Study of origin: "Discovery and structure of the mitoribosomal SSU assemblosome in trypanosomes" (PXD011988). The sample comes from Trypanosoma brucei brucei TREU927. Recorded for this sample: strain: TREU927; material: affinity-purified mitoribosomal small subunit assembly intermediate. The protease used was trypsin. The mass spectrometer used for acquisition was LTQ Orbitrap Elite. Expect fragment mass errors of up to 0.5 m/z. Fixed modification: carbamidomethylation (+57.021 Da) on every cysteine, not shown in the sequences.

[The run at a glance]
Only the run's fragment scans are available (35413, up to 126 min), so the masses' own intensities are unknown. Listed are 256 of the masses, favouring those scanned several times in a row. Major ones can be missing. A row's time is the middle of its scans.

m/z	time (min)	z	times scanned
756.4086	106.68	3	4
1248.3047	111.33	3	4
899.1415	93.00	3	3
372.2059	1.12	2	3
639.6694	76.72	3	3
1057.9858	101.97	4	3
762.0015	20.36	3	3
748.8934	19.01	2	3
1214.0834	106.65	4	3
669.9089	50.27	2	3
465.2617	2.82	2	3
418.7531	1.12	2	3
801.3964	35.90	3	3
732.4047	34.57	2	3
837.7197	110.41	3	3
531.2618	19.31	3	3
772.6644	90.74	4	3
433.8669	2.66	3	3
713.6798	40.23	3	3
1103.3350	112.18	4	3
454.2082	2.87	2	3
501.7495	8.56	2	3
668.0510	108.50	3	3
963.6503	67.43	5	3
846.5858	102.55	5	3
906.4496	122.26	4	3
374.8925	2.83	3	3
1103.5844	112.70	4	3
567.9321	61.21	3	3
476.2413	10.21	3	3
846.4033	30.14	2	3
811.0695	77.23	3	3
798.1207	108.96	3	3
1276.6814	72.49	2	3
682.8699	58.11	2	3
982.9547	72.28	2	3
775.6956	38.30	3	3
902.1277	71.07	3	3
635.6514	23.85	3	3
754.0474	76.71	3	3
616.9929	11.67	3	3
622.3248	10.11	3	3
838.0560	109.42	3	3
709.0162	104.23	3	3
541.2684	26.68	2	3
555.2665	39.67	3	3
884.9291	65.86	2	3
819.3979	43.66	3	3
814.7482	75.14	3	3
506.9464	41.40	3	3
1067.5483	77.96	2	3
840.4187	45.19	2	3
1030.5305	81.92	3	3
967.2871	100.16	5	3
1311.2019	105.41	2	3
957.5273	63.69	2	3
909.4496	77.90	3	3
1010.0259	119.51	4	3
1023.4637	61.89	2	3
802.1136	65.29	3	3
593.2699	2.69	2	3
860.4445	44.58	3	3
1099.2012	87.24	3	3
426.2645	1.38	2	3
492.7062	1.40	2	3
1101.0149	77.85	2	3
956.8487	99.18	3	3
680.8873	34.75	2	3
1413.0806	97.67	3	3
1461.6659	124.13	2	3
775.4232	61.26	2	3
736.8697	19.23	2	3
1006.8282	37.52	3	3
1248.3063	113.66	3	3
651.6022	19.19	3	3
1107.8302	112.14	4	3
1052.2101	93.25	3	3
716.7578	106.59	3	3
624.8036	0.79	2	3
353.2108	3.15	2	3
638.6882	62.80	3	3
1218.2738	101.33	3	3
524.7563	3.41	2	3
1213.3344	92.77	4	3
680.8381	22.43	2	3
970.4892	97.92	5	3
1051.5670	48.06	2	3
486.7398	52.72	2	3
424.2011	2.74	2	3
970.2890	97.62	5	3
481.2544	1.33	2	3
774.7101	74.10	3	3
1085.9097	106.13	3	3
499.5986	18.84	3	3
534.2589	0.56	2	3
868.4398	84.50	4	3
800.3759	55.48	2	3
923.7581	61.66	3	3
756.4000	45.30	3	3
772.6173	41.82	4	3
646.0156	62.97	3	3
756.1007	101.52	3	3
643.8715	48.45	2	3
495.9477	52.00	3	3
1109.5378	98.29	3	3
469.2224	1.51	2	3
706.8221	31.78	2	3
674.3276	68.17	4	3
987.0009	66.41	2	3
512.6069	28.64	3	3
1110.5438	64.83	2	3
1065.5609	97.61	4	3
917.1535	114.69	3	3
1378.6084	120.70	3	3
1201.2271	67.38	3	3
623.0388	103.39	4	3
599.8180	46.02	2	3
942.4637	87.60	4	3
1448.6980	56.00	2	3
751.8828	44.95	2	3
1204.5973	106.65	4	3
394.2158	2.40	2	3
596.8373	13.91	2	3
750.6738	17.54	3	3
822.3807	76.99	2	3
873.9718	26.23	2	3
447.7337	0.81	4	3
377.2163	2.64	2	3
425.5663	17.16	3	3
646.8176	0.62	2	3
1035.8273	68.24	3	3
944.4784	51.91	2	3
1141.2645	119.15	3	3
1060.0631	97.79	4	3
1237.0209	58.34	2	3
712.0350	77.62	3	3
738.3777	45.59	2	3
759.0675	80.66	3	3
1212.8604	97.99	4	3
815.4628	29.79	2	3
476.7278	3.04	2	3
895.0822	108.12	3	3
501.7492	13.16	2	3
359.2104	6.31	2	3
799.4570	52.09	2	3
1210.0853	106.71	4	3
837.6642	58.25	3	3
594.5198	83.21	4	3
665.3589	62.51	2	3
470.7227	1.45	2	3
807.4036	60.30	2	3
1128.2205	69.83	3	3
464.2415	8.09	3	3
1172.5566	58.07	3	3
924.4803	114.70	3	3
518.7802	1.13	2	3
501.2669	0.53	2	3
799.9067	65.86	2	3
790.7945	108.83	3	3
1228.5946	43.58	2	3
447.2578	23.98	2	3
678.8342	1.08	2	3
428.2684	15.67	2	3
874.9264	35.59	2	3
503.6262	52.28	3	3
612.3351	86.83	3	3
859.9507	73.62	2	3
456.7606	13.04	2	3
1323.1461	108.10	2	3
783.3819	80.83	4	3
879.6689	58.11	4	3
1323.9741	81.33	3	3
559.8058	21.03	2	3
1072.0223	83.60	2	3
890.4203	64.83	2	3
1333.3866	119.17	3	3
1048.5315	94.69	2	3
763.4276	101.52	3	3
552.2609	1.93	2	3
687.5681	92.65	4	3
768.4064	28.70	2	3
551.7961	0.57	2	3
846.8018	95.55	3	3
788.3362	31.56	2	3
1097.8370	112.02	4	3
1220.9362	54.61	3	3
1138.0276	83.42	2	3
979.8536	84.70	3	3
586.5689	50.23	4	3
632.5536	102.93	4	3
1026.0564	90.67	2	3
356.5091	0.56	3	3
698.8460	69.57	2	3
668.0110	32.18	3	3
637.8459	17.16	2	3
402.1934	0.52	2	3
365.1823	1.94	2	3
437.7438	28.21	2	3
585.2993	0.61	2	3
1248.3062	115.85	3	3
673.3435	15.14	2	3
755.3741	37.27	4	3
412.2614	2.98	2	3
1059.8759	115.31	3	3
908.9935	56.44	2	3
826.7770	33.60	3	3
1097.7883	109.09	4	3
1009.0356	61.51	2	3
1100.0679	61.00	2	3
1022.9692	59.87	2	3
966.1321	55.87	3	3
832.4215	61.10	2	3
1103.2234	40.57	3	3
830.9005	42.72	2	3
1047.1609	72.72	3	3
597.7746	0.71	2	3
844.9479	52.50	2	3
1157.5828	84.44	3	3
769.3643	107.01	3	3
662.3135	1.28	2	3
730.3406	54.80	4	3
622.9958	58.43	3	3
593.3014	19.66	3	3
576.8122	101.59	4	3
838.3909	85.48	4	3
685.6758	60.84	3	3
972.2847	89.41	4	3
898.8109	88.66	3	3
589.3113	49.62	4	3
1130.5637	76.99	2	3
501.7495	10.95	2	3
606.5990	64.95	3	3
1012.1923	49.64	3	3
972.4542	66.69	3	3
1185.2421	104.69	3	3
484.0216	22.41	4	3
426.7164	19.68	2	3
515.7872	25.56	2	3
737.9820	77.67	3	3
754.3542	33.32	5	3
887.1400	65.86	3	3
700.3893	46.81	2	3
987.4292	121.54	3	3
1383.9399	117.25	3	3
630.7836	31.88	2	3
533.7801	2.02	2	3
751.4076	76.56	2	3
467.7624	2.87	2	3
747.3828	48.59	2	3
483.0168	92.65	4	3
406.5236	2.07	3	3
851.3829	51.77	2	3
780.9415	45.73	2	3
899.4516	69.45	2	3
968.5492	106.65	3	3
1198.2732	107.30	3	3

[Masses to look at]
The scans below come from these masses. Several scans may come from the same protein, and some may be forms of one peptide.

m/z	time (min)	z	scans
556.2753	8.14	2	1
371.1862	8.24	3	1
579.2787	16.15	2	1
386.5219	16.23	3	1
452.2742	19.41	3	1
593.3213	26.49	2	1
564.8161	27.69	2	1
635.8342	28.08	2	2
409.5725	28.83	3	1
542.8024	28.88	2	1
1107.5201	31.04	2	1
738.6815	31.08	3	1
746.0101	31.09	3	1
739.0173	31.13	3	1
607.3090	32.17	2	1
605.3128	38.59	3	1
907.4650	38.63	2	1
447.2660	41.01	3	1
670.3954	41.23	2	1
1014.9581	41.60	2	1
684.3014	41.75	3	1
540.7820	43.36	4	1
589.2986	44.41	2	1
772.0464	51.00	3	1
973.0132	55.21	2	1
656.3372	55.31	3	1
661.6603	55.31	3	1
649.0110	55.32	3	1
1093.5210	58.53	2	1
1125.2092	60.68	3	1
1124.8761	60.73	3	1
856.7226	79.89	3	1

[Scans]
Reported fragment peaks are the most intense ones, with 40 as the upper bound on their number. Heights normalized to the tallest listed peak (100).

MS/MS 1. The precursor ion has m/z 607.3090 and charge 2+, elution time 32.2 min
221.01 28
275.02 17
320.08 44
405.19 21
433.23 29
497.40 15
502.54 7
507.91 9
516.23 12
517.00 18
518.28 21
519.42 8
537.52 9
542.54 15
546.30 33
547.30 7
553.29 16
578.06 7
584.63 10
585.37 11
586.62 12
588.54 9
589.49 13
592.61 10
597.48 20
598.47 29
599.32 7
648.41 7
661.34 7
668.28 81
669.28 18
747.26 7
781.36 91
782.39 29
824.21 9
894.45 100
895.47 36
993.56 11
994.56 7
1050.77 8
Top candidate: YGVLLDNYEK, 99%
Peak labels: 553.29 (y4), 668.28 (y5), 781.36 (y6), 894.45 (y7), 993.56 (y8), 497.40 (y8 2+), 221.01 (b2), 320.08 (b3), 433.23 (b4), 546.30 (b5), 661.34 (b6), 405.19 (a4), 518.28 (a5), 598.47 (parent-H2O 2+), 547.30 (b5 iso1), 669.28 (y5 iso1), 782.39 (y6 iso1), 895.47 (y7 iso1), 994.56 (y8 iso1)

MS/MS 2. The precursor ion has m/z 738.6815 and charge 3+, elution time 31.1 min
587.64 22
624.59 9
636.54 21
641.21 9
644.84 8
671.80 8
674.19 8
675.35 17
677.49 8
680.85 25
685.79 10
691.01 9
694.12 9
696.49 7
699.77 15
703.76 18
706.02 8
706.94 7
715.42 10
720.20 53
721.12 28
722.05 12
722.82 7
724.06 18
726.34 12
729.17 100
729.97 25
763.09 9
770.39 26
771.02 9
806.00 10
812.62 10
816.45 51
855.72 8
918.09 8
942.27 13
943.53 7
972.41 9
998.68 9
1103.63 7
Top candidate: VEMDEAPTPNTGGVPSDTAAVR, 90%
Peak labels: 816.45 (y8), 972.41 (y10), 671.80 (y14 2+), 770.39 (y16 2+), 806.00 (y17 2+), 675.35 (b6), 699.77 (b14 2+), 691.01 (b14-H2O 2+)

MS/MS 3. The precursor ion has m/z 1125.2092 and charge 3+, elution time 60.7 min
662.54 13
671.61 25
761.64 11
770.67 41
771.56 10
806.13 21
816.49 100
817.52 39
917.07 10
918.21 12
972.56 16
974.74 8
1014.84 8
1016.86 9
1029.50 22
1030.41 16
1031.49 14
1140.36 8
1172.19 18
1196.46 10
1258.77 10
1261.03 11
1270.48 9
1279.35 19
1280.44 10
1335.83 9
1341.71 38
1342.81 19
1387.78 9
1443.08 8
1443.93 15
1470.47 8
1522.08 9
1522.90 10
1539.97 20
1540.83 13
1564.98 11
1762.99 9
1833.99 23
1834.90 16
Top candidate: IMGWSEDLVKVEMDEAPTPN[Deamidated]TGGVPSDTAAVR, 20%; IMGWSEDLVKVEMDEAPTPNTGGVPSDTAAVR picked at isotope +1, 20%; another sequence or form, 60%
Peak labels for the leading candidate: 816.49 (y8), 972.56 (y10), 1029.50 (y11), 770.67 (y16 2+), 1172.19 (y23 2+), 1335.83 (y26 2+), 1258.77 (b11), 1387.78 (b12), 1762.99 (b15), 1833.99 (b16), 1016.86 (b18 2+), 1443.93 (y28 2+ or y15), 817.52 (y8 iso1), 1030.41 (y11 iso1), 1834.90 (b16 iso1)

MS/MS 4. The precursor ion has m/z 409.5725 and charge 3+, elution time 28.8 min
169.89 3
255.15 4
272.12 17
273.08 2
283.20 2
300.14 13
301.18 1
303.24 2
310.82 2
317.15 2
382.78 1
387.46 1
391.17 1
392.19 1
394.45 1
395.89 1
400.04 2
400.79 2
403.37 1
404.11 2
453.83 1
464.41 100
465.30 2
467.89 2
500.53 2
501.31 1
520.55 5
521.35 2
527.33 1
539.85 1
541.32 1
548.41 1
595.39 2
Top candidate: WIPPLGYRPK, 90%
Peak labels: 464.41 (y8 2+), 300.14 (b2), 272.12 (a2)

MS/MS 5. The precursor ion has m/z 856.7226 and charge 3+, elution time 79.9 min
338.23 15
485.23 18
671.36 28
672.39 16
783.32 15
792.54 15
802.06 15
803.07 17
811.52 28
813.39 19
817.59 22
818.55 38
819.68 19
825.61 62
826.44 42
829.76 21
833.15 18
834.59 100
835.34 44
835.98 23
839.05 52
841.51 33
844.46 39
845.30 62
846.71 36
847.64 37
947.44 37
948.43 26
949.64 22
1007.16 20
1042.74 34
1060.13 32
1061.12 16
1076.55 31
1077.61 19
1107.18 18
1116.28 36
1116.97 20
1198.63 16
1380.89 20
Top candidate: RVGEEWLDFMTQEEFDAFYR, 90%
Peak labels: 338.23 (y2), 485.23 (y3), 671.36 (y5), 818.55 (y6), 947.44 (y7), 1076.55 (y8), 792.54 (y12 2+), 811.52 (b13 2+), 1007.16 (b16 2+), 1042.74 (b17 2+), 1116.28 (b18 2+), 783.32 (y12-H2O 2+), 1107.18 (b18-H2O 2+), 672.39 (y5 iso1), 819.68 (y6 iso1), 948.43 (y7 iso1), 1077.61 (y8 iso1)

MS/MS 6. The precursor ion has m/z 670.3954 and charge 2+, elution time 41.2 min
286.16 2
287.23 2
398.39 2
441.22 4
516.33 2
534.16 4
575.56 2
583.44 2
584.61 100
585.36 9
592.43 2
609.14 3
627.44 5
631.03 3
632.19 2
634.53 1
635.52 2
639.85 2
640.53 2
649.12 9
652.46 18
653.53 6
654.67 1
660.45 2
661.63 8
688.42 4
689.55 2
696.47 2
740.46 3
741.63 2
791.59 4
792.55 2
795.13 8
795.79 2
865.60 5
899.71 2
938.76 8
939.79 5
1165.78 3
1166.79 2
Top candidate: GDLVFRPPLGIR, 80%; another sequence or form, 20%
Peak labels: 652.46 (y6), 584.61 (y10 2+), 688.42 (b6), 1165.78 (b11), 583.44 (b11 2+), 441.22 (y4-NH3), 791.59 (y7-NH3), 938.76 (y8-NH3), 865.60 (b8-NH3), 661.63 (parent-H2O 2+), 653.53 (y6 iso1), 689.55 (b6 iso1), 792.55 (y7-NH3 iso1), 939.79 (y8-NH3 iso1), 1166.79 (b11 iso1)

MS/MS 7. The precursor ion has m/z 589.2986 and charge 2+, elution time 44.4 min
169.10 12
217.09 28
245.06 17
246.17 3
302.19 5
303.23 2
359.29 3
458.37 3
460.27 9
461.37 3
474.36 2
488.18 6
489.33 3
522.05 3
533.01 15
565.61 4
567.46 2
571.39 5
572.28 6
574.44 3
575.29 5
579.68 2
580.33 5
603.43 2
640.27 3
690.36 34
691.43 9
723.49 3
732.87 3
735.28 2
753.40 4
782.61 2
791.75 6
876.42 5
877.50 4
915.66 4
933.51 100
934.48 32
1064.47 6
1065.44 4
Top candidate: IMGWSEDLVK, 99%
Peak labels: 246.17 (y2), 359.29 (y3), 474.36 (y4), 603.43 (y5), 690.36 (y6), 876.42 (y7), 933.51 (y8), 1064.47 (y9), 533.01 (y9 2+), 245.06 (b2), 302.19 (b3), 488.18 (b4), 575.29 (b5), 217.09 (a2), 460.27 (a4), 580.33 (parent-H2O 2+), 691.43 (y6 iso1), 934.48 (y8 iso1), 1065.44 (y9 iso1)

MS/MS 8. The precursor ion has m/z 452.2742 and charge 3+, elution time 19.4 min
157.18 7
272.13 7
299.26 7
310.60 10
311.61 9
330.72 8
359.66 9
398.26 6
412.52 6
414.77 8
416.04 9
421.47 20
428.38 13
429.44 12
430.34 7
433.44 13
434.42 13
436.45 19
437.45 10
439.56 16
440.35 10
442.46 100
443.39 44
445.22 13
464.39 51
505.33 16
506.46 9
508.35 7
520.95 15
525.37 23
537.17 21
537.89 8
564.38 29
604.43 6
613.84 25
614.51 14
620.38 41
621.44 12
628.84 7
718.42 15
Top candidate: KWIPPLGYRPK, 90%
Peak labels: 620.38 (y5), 310.60 (y5 2+), 416.04 (y7 2+), 464.39 (y8 2+), 520.95 (y9 2+), 613.84 (y10 2+), 428.38 (b3), 525.37 (b4), 508.35 (b4-NH3), 604.43 (b5-H2O), 621.44 (y5 iso1)

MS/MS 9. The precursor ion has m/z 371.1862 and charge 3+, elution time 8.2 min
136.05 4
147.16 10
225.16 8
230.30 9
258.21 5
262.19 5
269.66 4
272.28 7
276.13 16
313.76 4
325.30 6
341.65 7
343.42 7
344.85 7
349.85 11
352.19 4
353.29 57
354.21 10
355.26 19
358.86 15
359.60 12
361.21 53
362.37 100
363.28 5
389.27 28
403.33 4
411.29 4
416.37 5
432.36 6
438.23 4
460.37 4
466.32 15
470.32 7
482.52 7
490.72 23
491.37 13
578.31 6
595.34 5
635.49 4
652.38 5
Top candidate: MKYDNVVDK, 99%
Peak labels: 147.16 (y1), 262.19 (y2), 361.21 (y3), 460.37 (y4), 490.72 (y8 2+), 269.66 (b4 2+), 652.38 (b5), 136.05 (Y immonium)

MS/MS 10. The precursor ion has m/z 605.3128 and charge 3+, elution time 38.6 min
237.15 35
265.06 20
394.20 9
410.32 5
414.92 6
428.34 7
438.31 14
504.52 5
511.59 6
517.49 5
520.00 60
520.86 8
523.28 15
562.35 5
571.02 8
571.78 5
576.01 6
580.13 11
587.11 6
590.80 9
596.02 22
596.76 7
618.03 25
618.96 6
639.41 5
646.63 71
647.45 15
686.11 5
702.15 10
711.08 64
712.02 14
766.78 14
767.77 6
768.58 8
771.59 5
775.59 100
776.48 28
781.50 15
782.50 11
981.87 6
Top candidate: TYEEGPVPIHLQQFR, 99%
Peak labels: 414.92 (y6 2+), 520.00 (y8 2+), 618.03 (y10 2+), 646.63 (y11 2+), 711.08 (y12 2+), 775.59 (y13 2+), 517.49 (y13 3+), 265.06 (b2), 394.20 (b3), 523.28 (b4), 580.13 (b5), 702.15 (y12-H2O 2+), 428.34 (b8-H2O 2+), 237.15 (a2), 766.78 (y13-H2O 2+ or y13-NH3 2+)

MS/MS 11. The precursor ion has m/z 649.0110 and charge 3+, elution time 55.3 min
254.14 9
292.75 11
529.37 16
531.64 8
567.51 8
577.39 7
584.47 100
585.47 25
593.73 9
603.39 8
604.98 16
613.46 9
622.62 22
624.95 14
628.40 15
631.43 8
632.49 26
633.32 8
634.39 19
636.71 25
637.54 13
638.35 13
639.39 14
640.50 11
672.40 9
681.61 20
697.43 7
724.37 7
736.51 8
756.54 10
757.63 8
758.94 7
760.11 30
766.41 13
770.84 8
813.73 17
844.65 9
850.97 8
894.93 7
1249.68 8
Top candidate: ASIVMEQPSSFAIPVVNR, 60%; another sequence or form, 40%
Peak labels: 584.47 (y5), 292.75 (y5 2+), 697.43 (y6), 593.73 (y11 2+), 631.43 (b6), 624.95 (b12 2+), 681.61 (b13 2+), 567.51 (y5-NH3), 254.14 (b3-H2O), 672.40 (b13-H2O 2+), 603.39 (a6), 585.47 (y5 iso1)

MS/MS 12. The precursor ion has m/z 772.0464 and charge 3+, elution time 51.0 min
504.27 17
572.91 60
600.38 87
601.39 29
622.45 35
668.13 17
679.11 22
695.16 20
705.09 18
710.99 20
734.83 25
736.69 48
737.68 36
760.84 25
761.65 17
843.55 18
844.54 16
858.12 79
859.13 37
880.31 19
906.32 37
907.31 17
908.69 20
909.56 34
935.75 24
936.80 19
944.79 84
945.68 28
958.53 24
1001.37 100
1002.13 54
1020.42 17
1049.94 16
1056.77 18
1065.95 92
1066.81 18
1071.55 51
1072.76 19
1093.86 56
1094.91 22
Top candidate: KFLDWEGMHVLDQDPSAAVR, 90%
Peak labels: 600.38 (y6), 843.55 (y8), 958.53 (y9), 1071.55 (y10), 1093.86 (y19 2+), 504.27 (b4), 572.91 (b9 2+), 622.45 (b10 2+), 679.11 (b11 2+), 736.69 (b12 2+), 858.12 (b14 2+), 710.99 (y13-H2O 2+), 906.32 (y16 2+ or b15 2+), 601.39 (y6 iso1)

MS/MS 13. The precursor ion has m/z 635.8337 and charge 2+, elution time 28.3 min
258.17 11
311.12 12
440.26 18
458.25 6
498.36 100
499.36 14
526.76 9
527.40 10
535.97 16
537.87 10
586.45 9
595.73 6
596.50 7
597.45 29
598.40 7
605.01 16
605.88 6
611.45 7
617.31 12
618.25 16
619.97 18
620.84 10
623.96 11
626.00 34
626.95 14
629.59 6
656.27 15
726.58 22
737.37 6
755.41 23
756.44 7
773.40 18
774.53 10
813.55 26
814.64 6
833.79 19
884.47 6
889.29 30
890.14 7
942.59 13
Top candidate: EAQESEVPLLR, 99%
Peak labels: 498.36 (y4), 597.45 (y5), 726.58 (y6), 813.55 (y7), 942.59 (y8), 535.97 (y9 2+), 458.25 (b4), 773.40 (b7), 311.12 (b3-H2O), 440.26 (b4-H2O), 656.27 (b6-H2O), 755.41 (b7-H2O), 499.36 (y4 iso1), 598.40 (y5 iso1), 774.53 (b7 iso1), 814.64 (y7 iso1)

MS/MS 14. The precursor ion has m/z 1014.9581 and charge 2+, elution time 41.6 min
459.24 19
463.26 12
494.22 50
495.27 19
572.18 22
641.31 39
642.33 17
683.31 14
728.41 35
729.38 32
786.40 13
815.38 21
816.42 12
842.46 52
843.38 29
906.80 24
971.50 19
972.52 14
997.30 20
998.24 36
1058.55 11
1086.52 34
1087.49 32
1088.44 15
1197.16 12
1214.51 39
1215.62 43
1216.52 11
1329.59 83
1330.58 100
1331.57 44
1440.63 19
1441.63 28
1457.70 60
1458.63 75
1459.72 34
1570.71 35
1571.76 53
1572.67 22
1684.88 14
Top candidate: GCGALLQDQDENSFGYVR, 99%
Peak labels: 494.22 (y4), 641.31 (y5), 728.41 (y6), 842.46 (y7), 971.50 (y8), 1086.52 (y9), 1214.51 (y10), 1329.59 (y11), 1457.70 (y12), 1570.71 (y13), 906.80 (y16 2+), 459.24 (b5), 572.18 (b6), 815.38 (b8), 1058.55 (b10), 1440.63 (y12-NH3), 683.31 (b7-NH3), 495.27 (y4 iso1), 642.33 (y5 iso1), 816.42 (b8 iso1), 843.38 (y7 iso1), 972.52 (y8 iso1)

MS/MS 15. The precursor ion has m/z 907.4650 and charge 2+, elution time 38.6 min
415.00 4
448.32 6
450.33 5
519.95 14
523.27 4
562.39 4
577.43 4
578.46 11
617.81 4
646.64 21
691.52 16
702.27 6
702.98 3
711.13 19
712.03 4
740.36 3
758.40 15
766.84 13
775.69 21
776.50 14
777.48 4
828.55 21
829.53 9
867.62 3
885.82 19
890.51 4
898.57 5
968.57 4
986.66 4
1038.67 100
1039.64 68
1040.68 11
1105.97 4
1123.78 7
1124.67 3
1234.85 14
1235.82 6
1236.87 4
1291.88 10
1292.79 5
Same neutral mass as scan 10, at another charge and at about the same time. Recurring here: that scan's b4, y8 2+, y11 2+, y12 2+ and y13 2+.
Top candidate: TYEEGPVPIHLQQFR, 99%
Peak labels: 450.33 (y3), 578.46 (y4), 691.52 (y5), 828.55 (y6), 1038.67 (y8), 519.95 (y8 2+), 1234.85 (y10), 1291.88 (y11), 646.64 (y11 2+), 711.13 (y12 2+), 775.69 (y13 2+), 523.27 (b4), 776.50 (b7), 986.66 (b9), 1123.78 (b10), 758.40 (b7-H2O), 968.57 (b9-H2O), 898.57 (parent-H2O 2+), 777.48 (b7 iso1), 829.53 (y6 iso1), 1039.64 (y8 iso1), 1124.67 (b10 iso1), 1235.82 (y10 iso1), 1292.79 (y11 iso1)

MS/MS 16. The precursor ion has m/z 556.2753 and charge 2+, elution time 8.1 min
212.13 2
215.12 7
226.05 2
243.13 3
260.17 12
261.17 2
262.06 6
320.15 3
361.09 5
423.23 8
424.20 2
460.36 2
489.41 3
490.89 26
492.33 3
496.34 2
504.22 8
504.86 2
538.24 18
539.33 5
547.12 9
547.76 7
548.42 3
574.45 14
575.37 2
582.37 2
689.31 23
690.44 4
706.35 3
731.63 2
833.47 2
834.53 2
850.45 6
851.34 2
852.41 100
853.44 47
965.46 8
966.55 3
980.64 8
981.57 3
The same neutral mass as scan 9, in a different charge state and at about the same time. Shared peaks include scan 9's y2, y3 and y8 2+.
Top candidate: MKYDNVVDK, 99%
Peak labels: 262.06 (y2), 361.09 (y3), 574.45 (y5), 689.31 (y6), 852.41 (y7), 980.64 (y8), 490.89 (y8 2+), 260.17 (b2), 423.23 (b3), 538.24 (b4), 850.45 (b7), 965.46 (b8), 243.13 (b2-NH3), 833.47 (b7-NH3), 547.12 (parent-H2O 2+), 424.20 (b3 iso1), 539.33 (b4 iso1), 575.37 (y5 iso1), 690.44 (y6 iso1), 851.34 (b7 iso1), 853.44 (y7 iso1), 966.55 (b8 iso1), 981.57 (y8 iso1)

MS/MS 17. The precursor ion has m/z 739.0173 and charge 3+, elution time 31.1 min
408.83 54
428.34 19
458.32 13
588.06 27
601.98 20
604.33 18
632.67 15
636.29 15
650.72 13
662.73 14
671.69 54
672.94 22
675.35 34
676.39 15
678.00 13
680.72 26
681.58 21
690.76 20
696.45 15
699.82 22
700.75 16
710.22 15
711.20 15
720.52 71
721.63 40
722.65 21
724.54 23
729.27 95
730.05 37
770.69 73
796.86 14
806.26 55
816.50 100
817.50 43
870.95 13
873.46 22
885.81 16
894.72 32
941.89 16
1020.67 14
Top candidate: VEMDEAPTPNTGGVPSDTAAVR picked at isotope +1, 85%; VEMDEAPTPN[Deamidated]TGGVPSDTAAVR, 5%
The 1 Da shift has two readings: isotope or deamidation.
Peak labels for the leading candidate: 816.50 (y8), 408.83 (y8 2+), 671.69 (y14 2+), 770.69 (y16 2+), 806.26 (y17 2+), 604.33 (b5), 675.35 (b6), 873.46 (b8), 650.72 (b13 2+), 699.82 (b14 2+), 1020.67 (b21 2+), 458.32 (y9 2+ or b4-NH3), 676.39 (b6 iso1), 817.50 (y8 iso1)

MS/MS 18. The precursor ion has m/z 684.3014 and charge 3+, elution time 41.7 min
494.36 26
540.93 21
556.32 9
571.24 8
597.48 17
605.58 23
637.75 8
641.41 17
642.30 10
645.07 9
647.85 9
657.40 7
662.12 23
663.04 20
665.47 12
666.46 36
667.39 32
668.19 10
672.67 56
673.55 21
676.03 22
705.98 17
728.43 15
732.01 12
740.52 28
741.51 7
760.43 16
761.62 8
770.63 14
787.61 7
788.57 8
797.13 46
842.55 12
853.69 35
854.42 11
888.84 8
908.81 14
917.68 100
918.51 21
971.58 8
Compared with scan 14, this peptide measures about 21.98 Da heavier. Recurring here: that scan's y4, y5, y6, y7 and y8. Shifted by that mass, divided by the ion's charge: that scan's y16 2+ to 917.68.
Top candidate: GCGALLQDQDENSFGYVR plus a sodium ion in place of a proton (+21.982 Da), site not determined, 90%
Peak labels: 494.36 (y4), 641.41 (y5), 728.43 (y6), 842.55 (y7), 971.58 (y8), 740.52 (y12 2+), 797.13 (y13 2+), 853.69 (y14 2+), 917.68 (y16 2+), 540.93 (b10 2+), 605.58 (b11 2+), 705.98 (b13 2+)

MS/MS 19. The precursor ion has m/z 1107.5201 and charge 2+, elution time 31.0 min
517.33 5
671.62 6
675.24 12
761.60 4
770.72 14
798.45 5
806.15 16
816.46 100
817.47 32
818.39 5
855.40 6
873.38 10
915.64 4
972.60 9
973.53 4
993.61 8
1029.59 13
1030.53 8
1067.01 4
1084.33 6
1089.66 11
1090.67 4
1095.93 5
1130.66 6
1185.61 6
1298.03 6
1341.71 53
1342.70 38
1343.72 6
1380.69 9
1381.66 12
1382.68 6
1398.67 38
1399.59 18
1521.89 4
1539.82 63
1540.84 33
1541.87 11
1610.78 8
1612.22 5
The same neutral mass as scan 2, in a different charge state and at about the same time. Recurring here: scan 2's b6, y8, y10, y14 2+, y16 2+ and y17 2+.
Top candidate: VEMDEAPTPNTGGVPSDTAAVR, 90%
Peak labels: 517.33 (y5), 816.46 (y8), 915.64 (y9), 972.60 (y10), 1029.59 (y11), 1130.66 (y12), 1341.71 (y14), 671.62 (y14 2+), 1539.82 (y16), 770.72 (y16 2+), 1610.78 (y17), 806.15 (y17 2+), 993.61 (y20 2+), 675.24 (b6), 873.38 (b8), 1185.61 (b11), 1398.67 (b14), 798.45 (y8-H2O), 1521.89 (y16-H2O), 761.60 (y16-H2O 2+), 855.40 (b8-H2O), 1380.69 (b14-H2O), 1381.66 (b14-NH3), 817.47 (y8 iso1), 973.53 (y10 iso1), 1030.53 (y11 iso1), 1342.70 (y14 iso1), 1382.68 (b14-NH3 iso1), 1399.59 (b14 iso1), 1540.84 (y16 iso1)

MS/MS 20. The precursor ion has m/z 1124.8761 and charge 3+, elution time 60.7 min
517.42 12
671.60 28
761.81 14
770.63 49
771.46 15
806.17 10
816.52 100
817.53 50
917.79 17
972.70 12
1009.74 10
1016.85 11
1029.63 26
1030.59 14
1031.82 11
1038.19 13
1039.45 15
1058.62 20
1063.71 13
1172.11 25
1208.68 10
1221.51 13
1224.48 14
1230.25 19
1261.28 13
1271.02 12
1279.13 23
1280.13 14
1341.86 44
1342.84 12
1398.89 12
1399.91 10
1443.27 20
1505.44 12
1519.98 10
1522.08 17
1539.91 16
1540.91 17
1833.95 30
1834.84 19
Relative to scan 19, the neutral mass is about 1158.58 Da heavier. The peaks in common include that scan's y8, y10, y11, y14, y14 2+, y16, y16 2+ and y17 2+. Moved by the same mass: scan 19's b6 to 1833.95 (b16 here).
Top candidate: IMGWSEDLVKVEMDEAPTPNTGGVPSDTAAVR, 90%
Peak labels: 517.42 (y5), 816.52 (y8), 972.70 (y10), 1029.63 (y11), 1341.86 (y14), 671.60 (y14 2+), 1539.91 (y16), 770.63 (y16 2+), 806.17 (y17 2+), 1221.51 (y24 2+), 1443.27 (y28 2+), 1833.95 (b16), 917.79 (b16 2+), 1016.85 (b18 2+), 1279.13 (b24 2+), 817.53 (y8 iso1), 1030.59 (y11 iso1), 1342.84 (y14 iso1), 1540.91 (y16 iso1), 1834.84 (b16 iso1)

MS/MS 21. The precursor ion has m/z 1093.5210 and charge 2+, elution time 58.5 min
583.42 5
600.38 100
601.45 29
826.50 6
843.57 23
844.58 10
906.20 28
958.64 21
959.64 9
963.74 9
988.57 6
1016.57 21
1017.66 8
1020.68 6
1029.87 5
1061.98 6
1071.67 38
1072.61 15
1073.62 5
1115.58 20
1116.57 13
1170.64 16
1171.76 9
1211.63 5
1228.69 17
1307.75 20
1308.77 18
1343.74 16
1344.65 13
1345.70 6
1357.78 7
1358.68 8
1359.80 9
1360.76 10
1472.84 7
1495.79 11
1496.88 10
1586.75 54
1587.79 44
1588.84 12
Against scan 12, this peptide measures about 128.09 Da lighter. The peaks in common include scan 12's y6, y8, y9 and y10.
Top candidate: FLDWEGMHVLDQDPSAAVR, 99%
Peak labels: 600.38 (y6), 843.57 (y8), 958.64 (y9), 1071.67 (y10), 1170.64 (y11), 1307.75 (y12), 1495.79 (y14), 906.20 (y16 2+), 963.74 (y17 2+), 1016.57 (b8), 1115.58 (b9), 1228.69 (b10), 1343.74 (b11), 1586.75 (b13), 583.42 (y6-NH3), 826.50 (y8-NH3), 1211.63 (b10-NH3), 988.57 (a8), 601.45 (y6 iso1), 844.58 (y8 iso1), 959.64 (y9 iso1), 1017.66 (b8 iso1), 1072.61 (y10 iso1), 1116.57 (b9 iso1), 1171.76 (y11 iso1), 1308.77 (y12 iso1), 1344.65 (b11 iso1), 1496.88 (y14 iso1), 1587.79 (b13 iso1)

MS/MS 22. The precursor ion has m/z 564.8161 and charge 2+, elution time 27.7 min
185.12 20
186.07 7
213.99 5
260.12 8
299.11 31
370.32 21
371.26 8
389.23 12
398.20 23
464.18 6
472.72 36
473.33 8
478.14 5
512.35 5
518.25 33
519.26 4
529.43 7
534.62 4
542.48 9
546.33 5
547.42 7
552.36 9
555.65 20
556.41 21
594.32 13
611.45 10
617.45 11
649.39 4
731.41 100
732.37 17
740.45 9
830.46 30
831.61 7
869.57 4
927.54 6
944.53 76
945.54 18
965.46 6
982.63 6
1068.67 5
Top candidate: ALNVNVEEIK, 99%
Peak labels: 260.12 (y2), 389.23 (y3), 518.25 (y4), 617.45 (y5), 731.41 (y6), 830.46 (y7), 944.53 (y8), 472.72 (y8 2+), 529.43 (y9 2+), 185.12 (b2), 299.11 (b3), 398.20 (b4), 512.35 (b5), 611.45 (b6), 740.45 (b7), 869.57 (b8), 982.63 (b9), 927.54 (y8-NH3), 594.32 (b6-NH3), 965.46 (b9-NH3), 370.32 (a4), 555.65 (parent-H2O 2+), 519.26 (y4 iso1), 732.37 (y6 iso1), 831.61 (y7 iso1), 945.54 (y8 iso1)

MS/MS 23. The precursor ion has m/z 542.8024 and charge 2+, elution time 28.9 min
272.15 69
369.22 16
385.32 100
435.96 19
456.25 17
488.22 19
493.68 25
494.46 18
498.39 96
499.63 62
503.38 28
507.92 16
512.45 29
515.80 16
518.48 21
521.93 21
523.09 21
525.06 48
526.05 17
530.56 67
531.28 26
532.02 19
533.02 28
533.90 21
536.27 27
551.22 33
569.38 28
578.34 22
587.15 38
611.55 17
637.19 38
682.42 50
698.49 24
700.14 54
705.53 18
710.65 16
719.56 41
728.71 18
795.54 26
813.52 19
Top candidate: EAADSIILPR, 99%
Peak labels: 385.32 (y3), 498.39 (y4), 611.55 (y5), 698.49 (y6), 813.52 (y7), 587.15 (b6), 369.22 (b4-H2O), 456.25 (b5-H2O), 682.42 (b7-H2O), 272.15 (y2 or b3), 795.54 (y7-H2O or b8-H2O)

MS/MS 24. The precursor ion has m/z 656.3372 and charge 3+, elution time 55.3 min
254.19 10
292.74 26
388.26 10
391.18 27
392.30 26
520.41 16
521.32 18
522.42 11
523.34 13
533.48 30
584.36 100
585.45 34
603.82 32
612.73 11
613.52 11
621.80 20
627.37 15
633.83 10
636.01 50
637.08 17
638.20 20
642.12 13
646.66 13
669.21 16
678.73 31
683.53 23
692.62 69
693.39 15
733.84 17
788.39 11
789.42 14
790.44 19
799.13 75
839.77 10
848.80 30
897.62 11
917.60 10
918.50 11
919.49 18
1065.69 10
Top candidate: ASIVMEQPSSFAIPVVNR with a sodium ion in place of a proton (+21.982 Da) (unlocalised), 40%; another sequence or form, 60%
Peak labels: 388.26 (y3), 584.36 (y5), 292.74 (y5 2+), 733.84 (y13 2+), 799.13 (y14 2+), 848.80 (y15 2+), 636.01 (b12 2+), 692.62 (b13 2+), 254.19 (b3-H2O), 683.53 (b13-H2O 2+), 585.45 (y5 iso1)

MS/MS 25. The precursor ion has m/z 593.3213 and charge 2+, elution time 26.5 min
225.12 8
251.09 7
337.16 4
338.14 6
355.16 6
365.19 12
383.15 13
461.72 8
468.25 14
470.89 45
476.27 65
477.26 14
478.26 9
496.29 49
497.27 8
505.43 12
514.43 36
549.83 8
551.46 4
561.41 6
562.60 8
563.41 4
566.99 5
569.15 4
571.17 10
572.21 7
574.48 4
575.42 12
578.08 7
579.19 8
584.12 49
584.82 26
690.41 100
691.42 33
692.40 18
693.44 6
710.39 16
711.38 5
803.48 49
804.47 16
Top candidate: SASHLTLPFGR, 99%
Peak labels: 476.27 (y4), 690.41 (y6), 803.48 (y7), 470.89 (y8 2+), 514.43 (y9 2+), 549.83 (y10 2+), 383.15 (b4), 496.29 (b5), 710.39 (b7), 505.43 (y9-H2O 2+), 365.19 (b4-H2O), 355.16 (a4), 468.25 (a5), 584.12 (parent-H2O 2+), 477.26 (y4 iso1), 497.27 (b5 iso1), 691.42 (y6 iso1), 711.38 (b7 iso1), 804.47 (y7 iso1)

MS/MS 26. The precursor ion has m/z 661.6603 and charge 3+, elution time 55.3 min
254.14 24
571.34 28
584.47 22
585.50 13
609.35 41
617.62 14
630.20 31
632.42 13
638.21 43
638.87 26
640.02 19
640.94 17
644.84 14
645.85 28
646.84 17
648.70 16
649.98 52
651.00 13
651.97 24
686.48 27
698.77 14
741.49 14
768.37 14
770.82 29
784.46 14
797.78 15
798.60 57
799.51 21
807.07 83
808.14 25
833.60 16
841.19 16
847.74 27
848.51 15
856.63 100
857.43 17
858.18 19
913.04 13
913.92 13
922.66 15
Top candidate: ASIVMEQPSSFAIPVVNR plus a calcium ion in place of two protons (+37.947 Da), site not determined, 40%; another sequence or form, 60%
Peak labels: 584.47 (y5), 768.37 (y7), 741.49 (y13 2+), 807.07 (y14 2+), 856.63 (y15 2+), 913.04 (y16 2+), 798.60 (b15 2+), 254.14 (b3-H2O)

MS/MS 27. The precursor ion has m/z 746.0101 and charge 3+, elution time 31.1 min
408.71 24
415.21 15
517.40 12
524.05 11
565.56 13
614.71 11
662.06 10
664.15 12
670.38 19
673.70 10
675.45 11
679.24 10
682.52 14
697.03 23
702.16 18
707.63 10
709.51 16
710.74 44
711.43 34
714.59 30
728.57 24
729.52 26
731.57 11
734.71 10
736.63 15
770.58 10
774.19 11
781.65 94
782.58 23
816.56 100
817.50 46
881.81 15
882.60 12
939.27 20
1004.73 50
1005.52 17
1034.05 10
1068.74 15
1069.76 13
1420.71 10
Top candidate: VEMDEAPTPNTGGVPSDTAAVR with a sodium ion in place of a proton (+21.982 Da); the site is not settled, 40%; another sequence or form, 60%
Peak labels: 517.40 (y5), 816.56 (y8), 408.71 (y8 2+), 770.58 (y16 2+), 881.81 (y18 2+), 939.27 (y19 2+), 1004.73 (y20 2+), 1420.71 (b14), 710.74 (b14 2+), 679.24 (b6-H2O), 702.16 (b14-H2O 2+), 817.50 (y8 iso1)

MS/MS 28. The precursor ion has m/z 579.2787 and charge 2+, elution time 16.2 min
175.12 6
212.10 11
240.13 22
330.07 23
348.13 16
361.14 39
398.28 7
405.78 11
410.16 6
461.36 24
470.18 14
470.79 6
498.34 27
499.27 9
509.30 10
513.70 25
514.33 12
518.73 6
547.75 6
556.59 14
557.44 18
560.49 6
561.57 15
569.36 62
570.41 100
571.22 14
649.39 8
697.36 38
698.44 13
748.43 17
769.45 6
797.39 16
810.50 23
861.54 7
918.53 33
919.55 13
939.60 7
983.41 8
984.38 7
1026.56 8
Top candidate: MSELQAHWR, 99%
Peak labels: 175.12 (y1), 361.14 (y2), 498.34 (y3), 569.36 (y4), 697.36 (y5), 810.50 (y6), 405.78 (y6 2+), 939.60 (y7), 1026.56 (y8), 513.70 (y8 2+), 348.13 (b3), 797.39 (b7), 983.41 (b8), 330.07 (b3-H2O), 769.45 (a7), 461.36 (b4 or y7-H2O 2+), 570.41 (parent-H2O 2+), 499.27 (y3 iso1), 698.44 (y5 iso1)

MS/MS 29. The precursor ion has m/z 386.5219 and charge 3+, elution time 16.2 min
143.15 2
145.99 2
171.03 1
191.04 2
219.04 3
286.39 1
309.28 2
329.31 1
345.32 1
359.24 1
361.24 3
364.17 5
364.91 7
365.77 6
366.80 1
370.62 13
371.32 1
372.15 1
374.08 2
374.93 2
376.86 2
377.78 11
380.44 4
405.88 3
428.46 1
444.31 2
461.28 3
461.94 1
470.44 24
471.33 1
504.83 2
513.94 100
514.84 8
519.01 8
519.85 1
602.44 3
Same neutral mass as scan 28, at another charge and at about the same time. Recurring here: scan 28's y2, y6 2+ and y8 2+.
Top candidate: MSELQAHWR, 99%
Peak labels: 361.24 (y2), 405.88 (y6 2+), 470.44 (y7 2+), 513.94 (y8 2+), 219.04 (b2), 461.28 (b4), 504.83 (y8-H2O 2+), 191.04 (a2)

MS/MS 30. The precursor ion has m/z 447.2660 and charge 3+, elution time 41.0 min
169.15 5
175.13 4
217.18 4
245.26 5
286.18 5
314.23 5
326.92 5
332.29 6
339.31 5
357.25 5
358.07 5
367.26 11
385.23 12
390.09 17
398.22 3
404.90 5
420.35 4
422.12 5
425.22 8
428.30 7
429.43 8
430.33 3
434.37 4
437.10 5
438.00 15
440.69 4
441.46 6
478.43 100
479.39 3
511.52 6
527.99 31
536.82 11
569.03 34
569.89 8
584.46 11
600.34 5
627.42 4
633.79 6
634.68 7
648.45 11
Top candidate: GDLVFRPPLGIR, 95%
Peak labels: 175.13 (y1), 404.90 (y7 2+), 478.43 (y8 2+), 527.99 (y9 2+), 584.46 (y10 2+), 390.09 (y10 3+), 286.18 (b3), 385.23 (b4), 367.26 (b4-H2O)

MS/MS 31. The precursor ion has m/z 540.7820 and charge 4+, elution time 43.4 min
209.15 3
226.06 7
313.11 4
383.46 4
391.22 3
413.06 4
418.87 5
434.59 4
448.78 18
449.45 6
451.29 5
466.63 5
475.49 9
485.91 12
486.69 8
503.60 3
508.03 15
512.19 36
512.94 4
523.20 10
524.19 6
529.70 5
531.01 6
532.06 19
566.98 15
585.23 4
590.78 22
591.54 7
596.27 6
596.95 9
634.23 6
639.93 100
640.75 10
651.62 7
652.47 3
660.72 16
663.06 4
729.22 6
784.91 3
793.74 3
Top candidate: DKFAIEHQLEIAGEKFER, 99%
Peak labels: 451.29 (y3), 475.49 (y8 2+), 596.27 (y10 2+), 660.72 (y11 2+), 566.98 (y14 3+), 590.78 (y15 3+), 639.93 (y16 3+), 391.22 (b3)

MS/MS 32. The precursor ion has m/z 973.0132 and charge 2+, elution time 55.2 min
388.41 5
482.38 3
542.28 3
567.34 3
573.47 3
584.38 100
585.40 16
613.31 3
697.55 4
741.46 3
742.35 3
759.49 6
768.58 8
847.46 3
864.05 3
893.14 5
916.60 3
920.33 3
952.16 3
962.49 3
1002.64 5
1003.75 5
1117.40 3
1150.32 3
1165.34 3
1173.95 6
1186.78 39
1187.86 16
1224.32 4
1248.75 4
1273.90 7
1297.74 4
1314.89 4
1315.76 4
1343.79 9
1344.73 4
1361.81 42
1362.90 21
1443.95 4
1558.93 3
Top candidate: ASIVMEQPSSFAIPVVNR, 90%
Peak labels: 388.41 (y3), 584.38 (y5), 697.55 (y6), 768.58 (y7), 1186.78 (y11), 1314.89 (y12), 1443.95 (y13), 759.49 (b7), 1248.75 (b12), 1361.81 (b13), 567.34 (y5-NH3), 1297.74 (y12-NH3), 613.31 (b6-H2O), 741.46 (b7-H2O), 1343.79 (b13-H2O), 585.40 (y5 iso1), 1187.86 (y11 iso1), 1362.90 (b13 iso1)

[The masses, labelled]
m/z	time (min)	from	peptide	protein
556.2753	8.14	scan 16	MKYDNVVDK	Tb06.4M18.770
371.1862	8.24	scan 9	MKYDNVVDK	Tb06.4M18.770
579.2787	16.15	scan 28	MSELQAHWR	Tb06.4M18.770
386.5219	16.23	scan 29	MSELQAHWR	Tb06.4M18.770
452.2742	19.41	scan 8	KWIPPLGYRPK	Tb06.4M18.770
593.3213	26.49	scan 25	SASHLTLPFGR	Tb06.4M18.770
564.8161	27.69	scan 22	ALNVNVEEIK	Tb06.4M18.770
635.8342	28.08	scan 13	EAQESEVPLLR	Tb06.4M18.770
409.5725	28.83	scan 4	WIPPLGYRPK	Tb06.4M18.770
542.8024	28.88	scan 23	EAADSIILPR	Tb06.4M18.770
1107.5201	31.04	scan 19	VEMDEAPTPNTGGVPSDTAAVR	Tb06.4M18.770
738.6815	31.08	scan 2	VEMDEAPTPNTGGVPSDTAAVR	Tb06.4M18.770
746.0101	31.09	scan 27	VEMDEAPTPNTGGVPSDTAAVR plus a sodium ion in place of a proton (+21.982 Da), site not determined (only a guess)	Tb06.4M18.770, if the peptide is right
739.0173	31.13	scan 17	VEMDEAPTPNTGGVPSDTAAVR picked at isotope +1	Tb06.4M18.770
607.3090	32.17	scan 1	YGVLLDNYEK	Tb06.4M18.770
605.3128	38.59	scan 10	TYEEGPVPIHLQQFR	Tb06.4M18.770
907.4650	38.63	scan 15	TYEEGPVPIHLQQFR	Tb06.4M18.770
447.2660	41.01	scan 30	GDLVFRPPLGIR	Tb06.4M18.770
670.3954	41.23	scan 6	GDLVFRPPLGIR (uncertain)	Tb06.4M18.770, if the peptide is right
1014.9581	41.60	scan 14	GCGALLQDQDENSFGYVR	Tb06.4M18.770
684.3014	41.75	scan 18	GCGALLQDQDENSFGYVR with a sodium ion in place of a proton (+21.982 Da); the site is not settled	Tb06.4M18.770
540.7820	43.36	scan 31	DKFAIEHQLEIAGEKFER	Tb06.4M18.770
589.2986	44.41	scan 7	IMGWSEDLVK	Tb06.4M18.770
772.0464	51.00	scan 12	KFLDWEGMHVLDQDPSAAVR	Tb06.4M18.770
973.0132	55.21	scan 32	ASIVMEQPSSFAIPVVNR	Tb06.4M18.770
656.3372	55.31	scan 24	ASIVMEQPSSFAIPVVNR with a sodium ion in place of a proton (+21.982 Da) (unlocalised) (only a guess)	Tb06.4M18.770, if the peptide is right
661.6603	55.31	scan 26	ASIVMEQPSSFAIPVVNR and a calcium ion in place of two protons (+37.947 Da), position not fixed by the fragments (only a guess)	Tb06.4M18.770, if the peptide is right
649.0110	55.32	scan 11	ASIVMEQPSSFAIPVVNR (uncertain)	Tb06.4M18.770, if the peptide is right
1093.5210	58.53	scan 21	FLDWEGMHVLDQDPSAAVR	Tb06.4M18.770
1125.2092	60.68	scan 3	IMGWSEDLVKVEMDEAPTPN[Deamidated]TGGVPSDTAAVR (only a guess)	Tb06.4M18.770, if the peptide is right
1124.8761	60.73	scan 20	IMGWSEDLVKVEMDEAPTPNTGGVPSDTAAVR	Tb06.4M18.770
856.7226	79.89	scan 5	RVGEEWLDFMTQEEFDAFYR	Tb06.4M18.770

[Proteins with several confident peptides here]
- Scans 1, 2, 4, 5, 7, 8, 9, 10, 12, 13, 14, 15, 16, 17, 18, 19, 20, 21, 22, 23, 25, 28, 29, 30, 31 and 32: 20 peptides of Uncharacterized protein (Tb06.4M18.770, Q584S1). These scans cover residues 12-22, 62-73, 119-154, 159-168, 177-208, 211-230, 233-280, 287-304, 309-326, 351-359 and 364-383 of its 924 residues. Scans 3, 6, 11, 24, 26 and 27 may belong here too.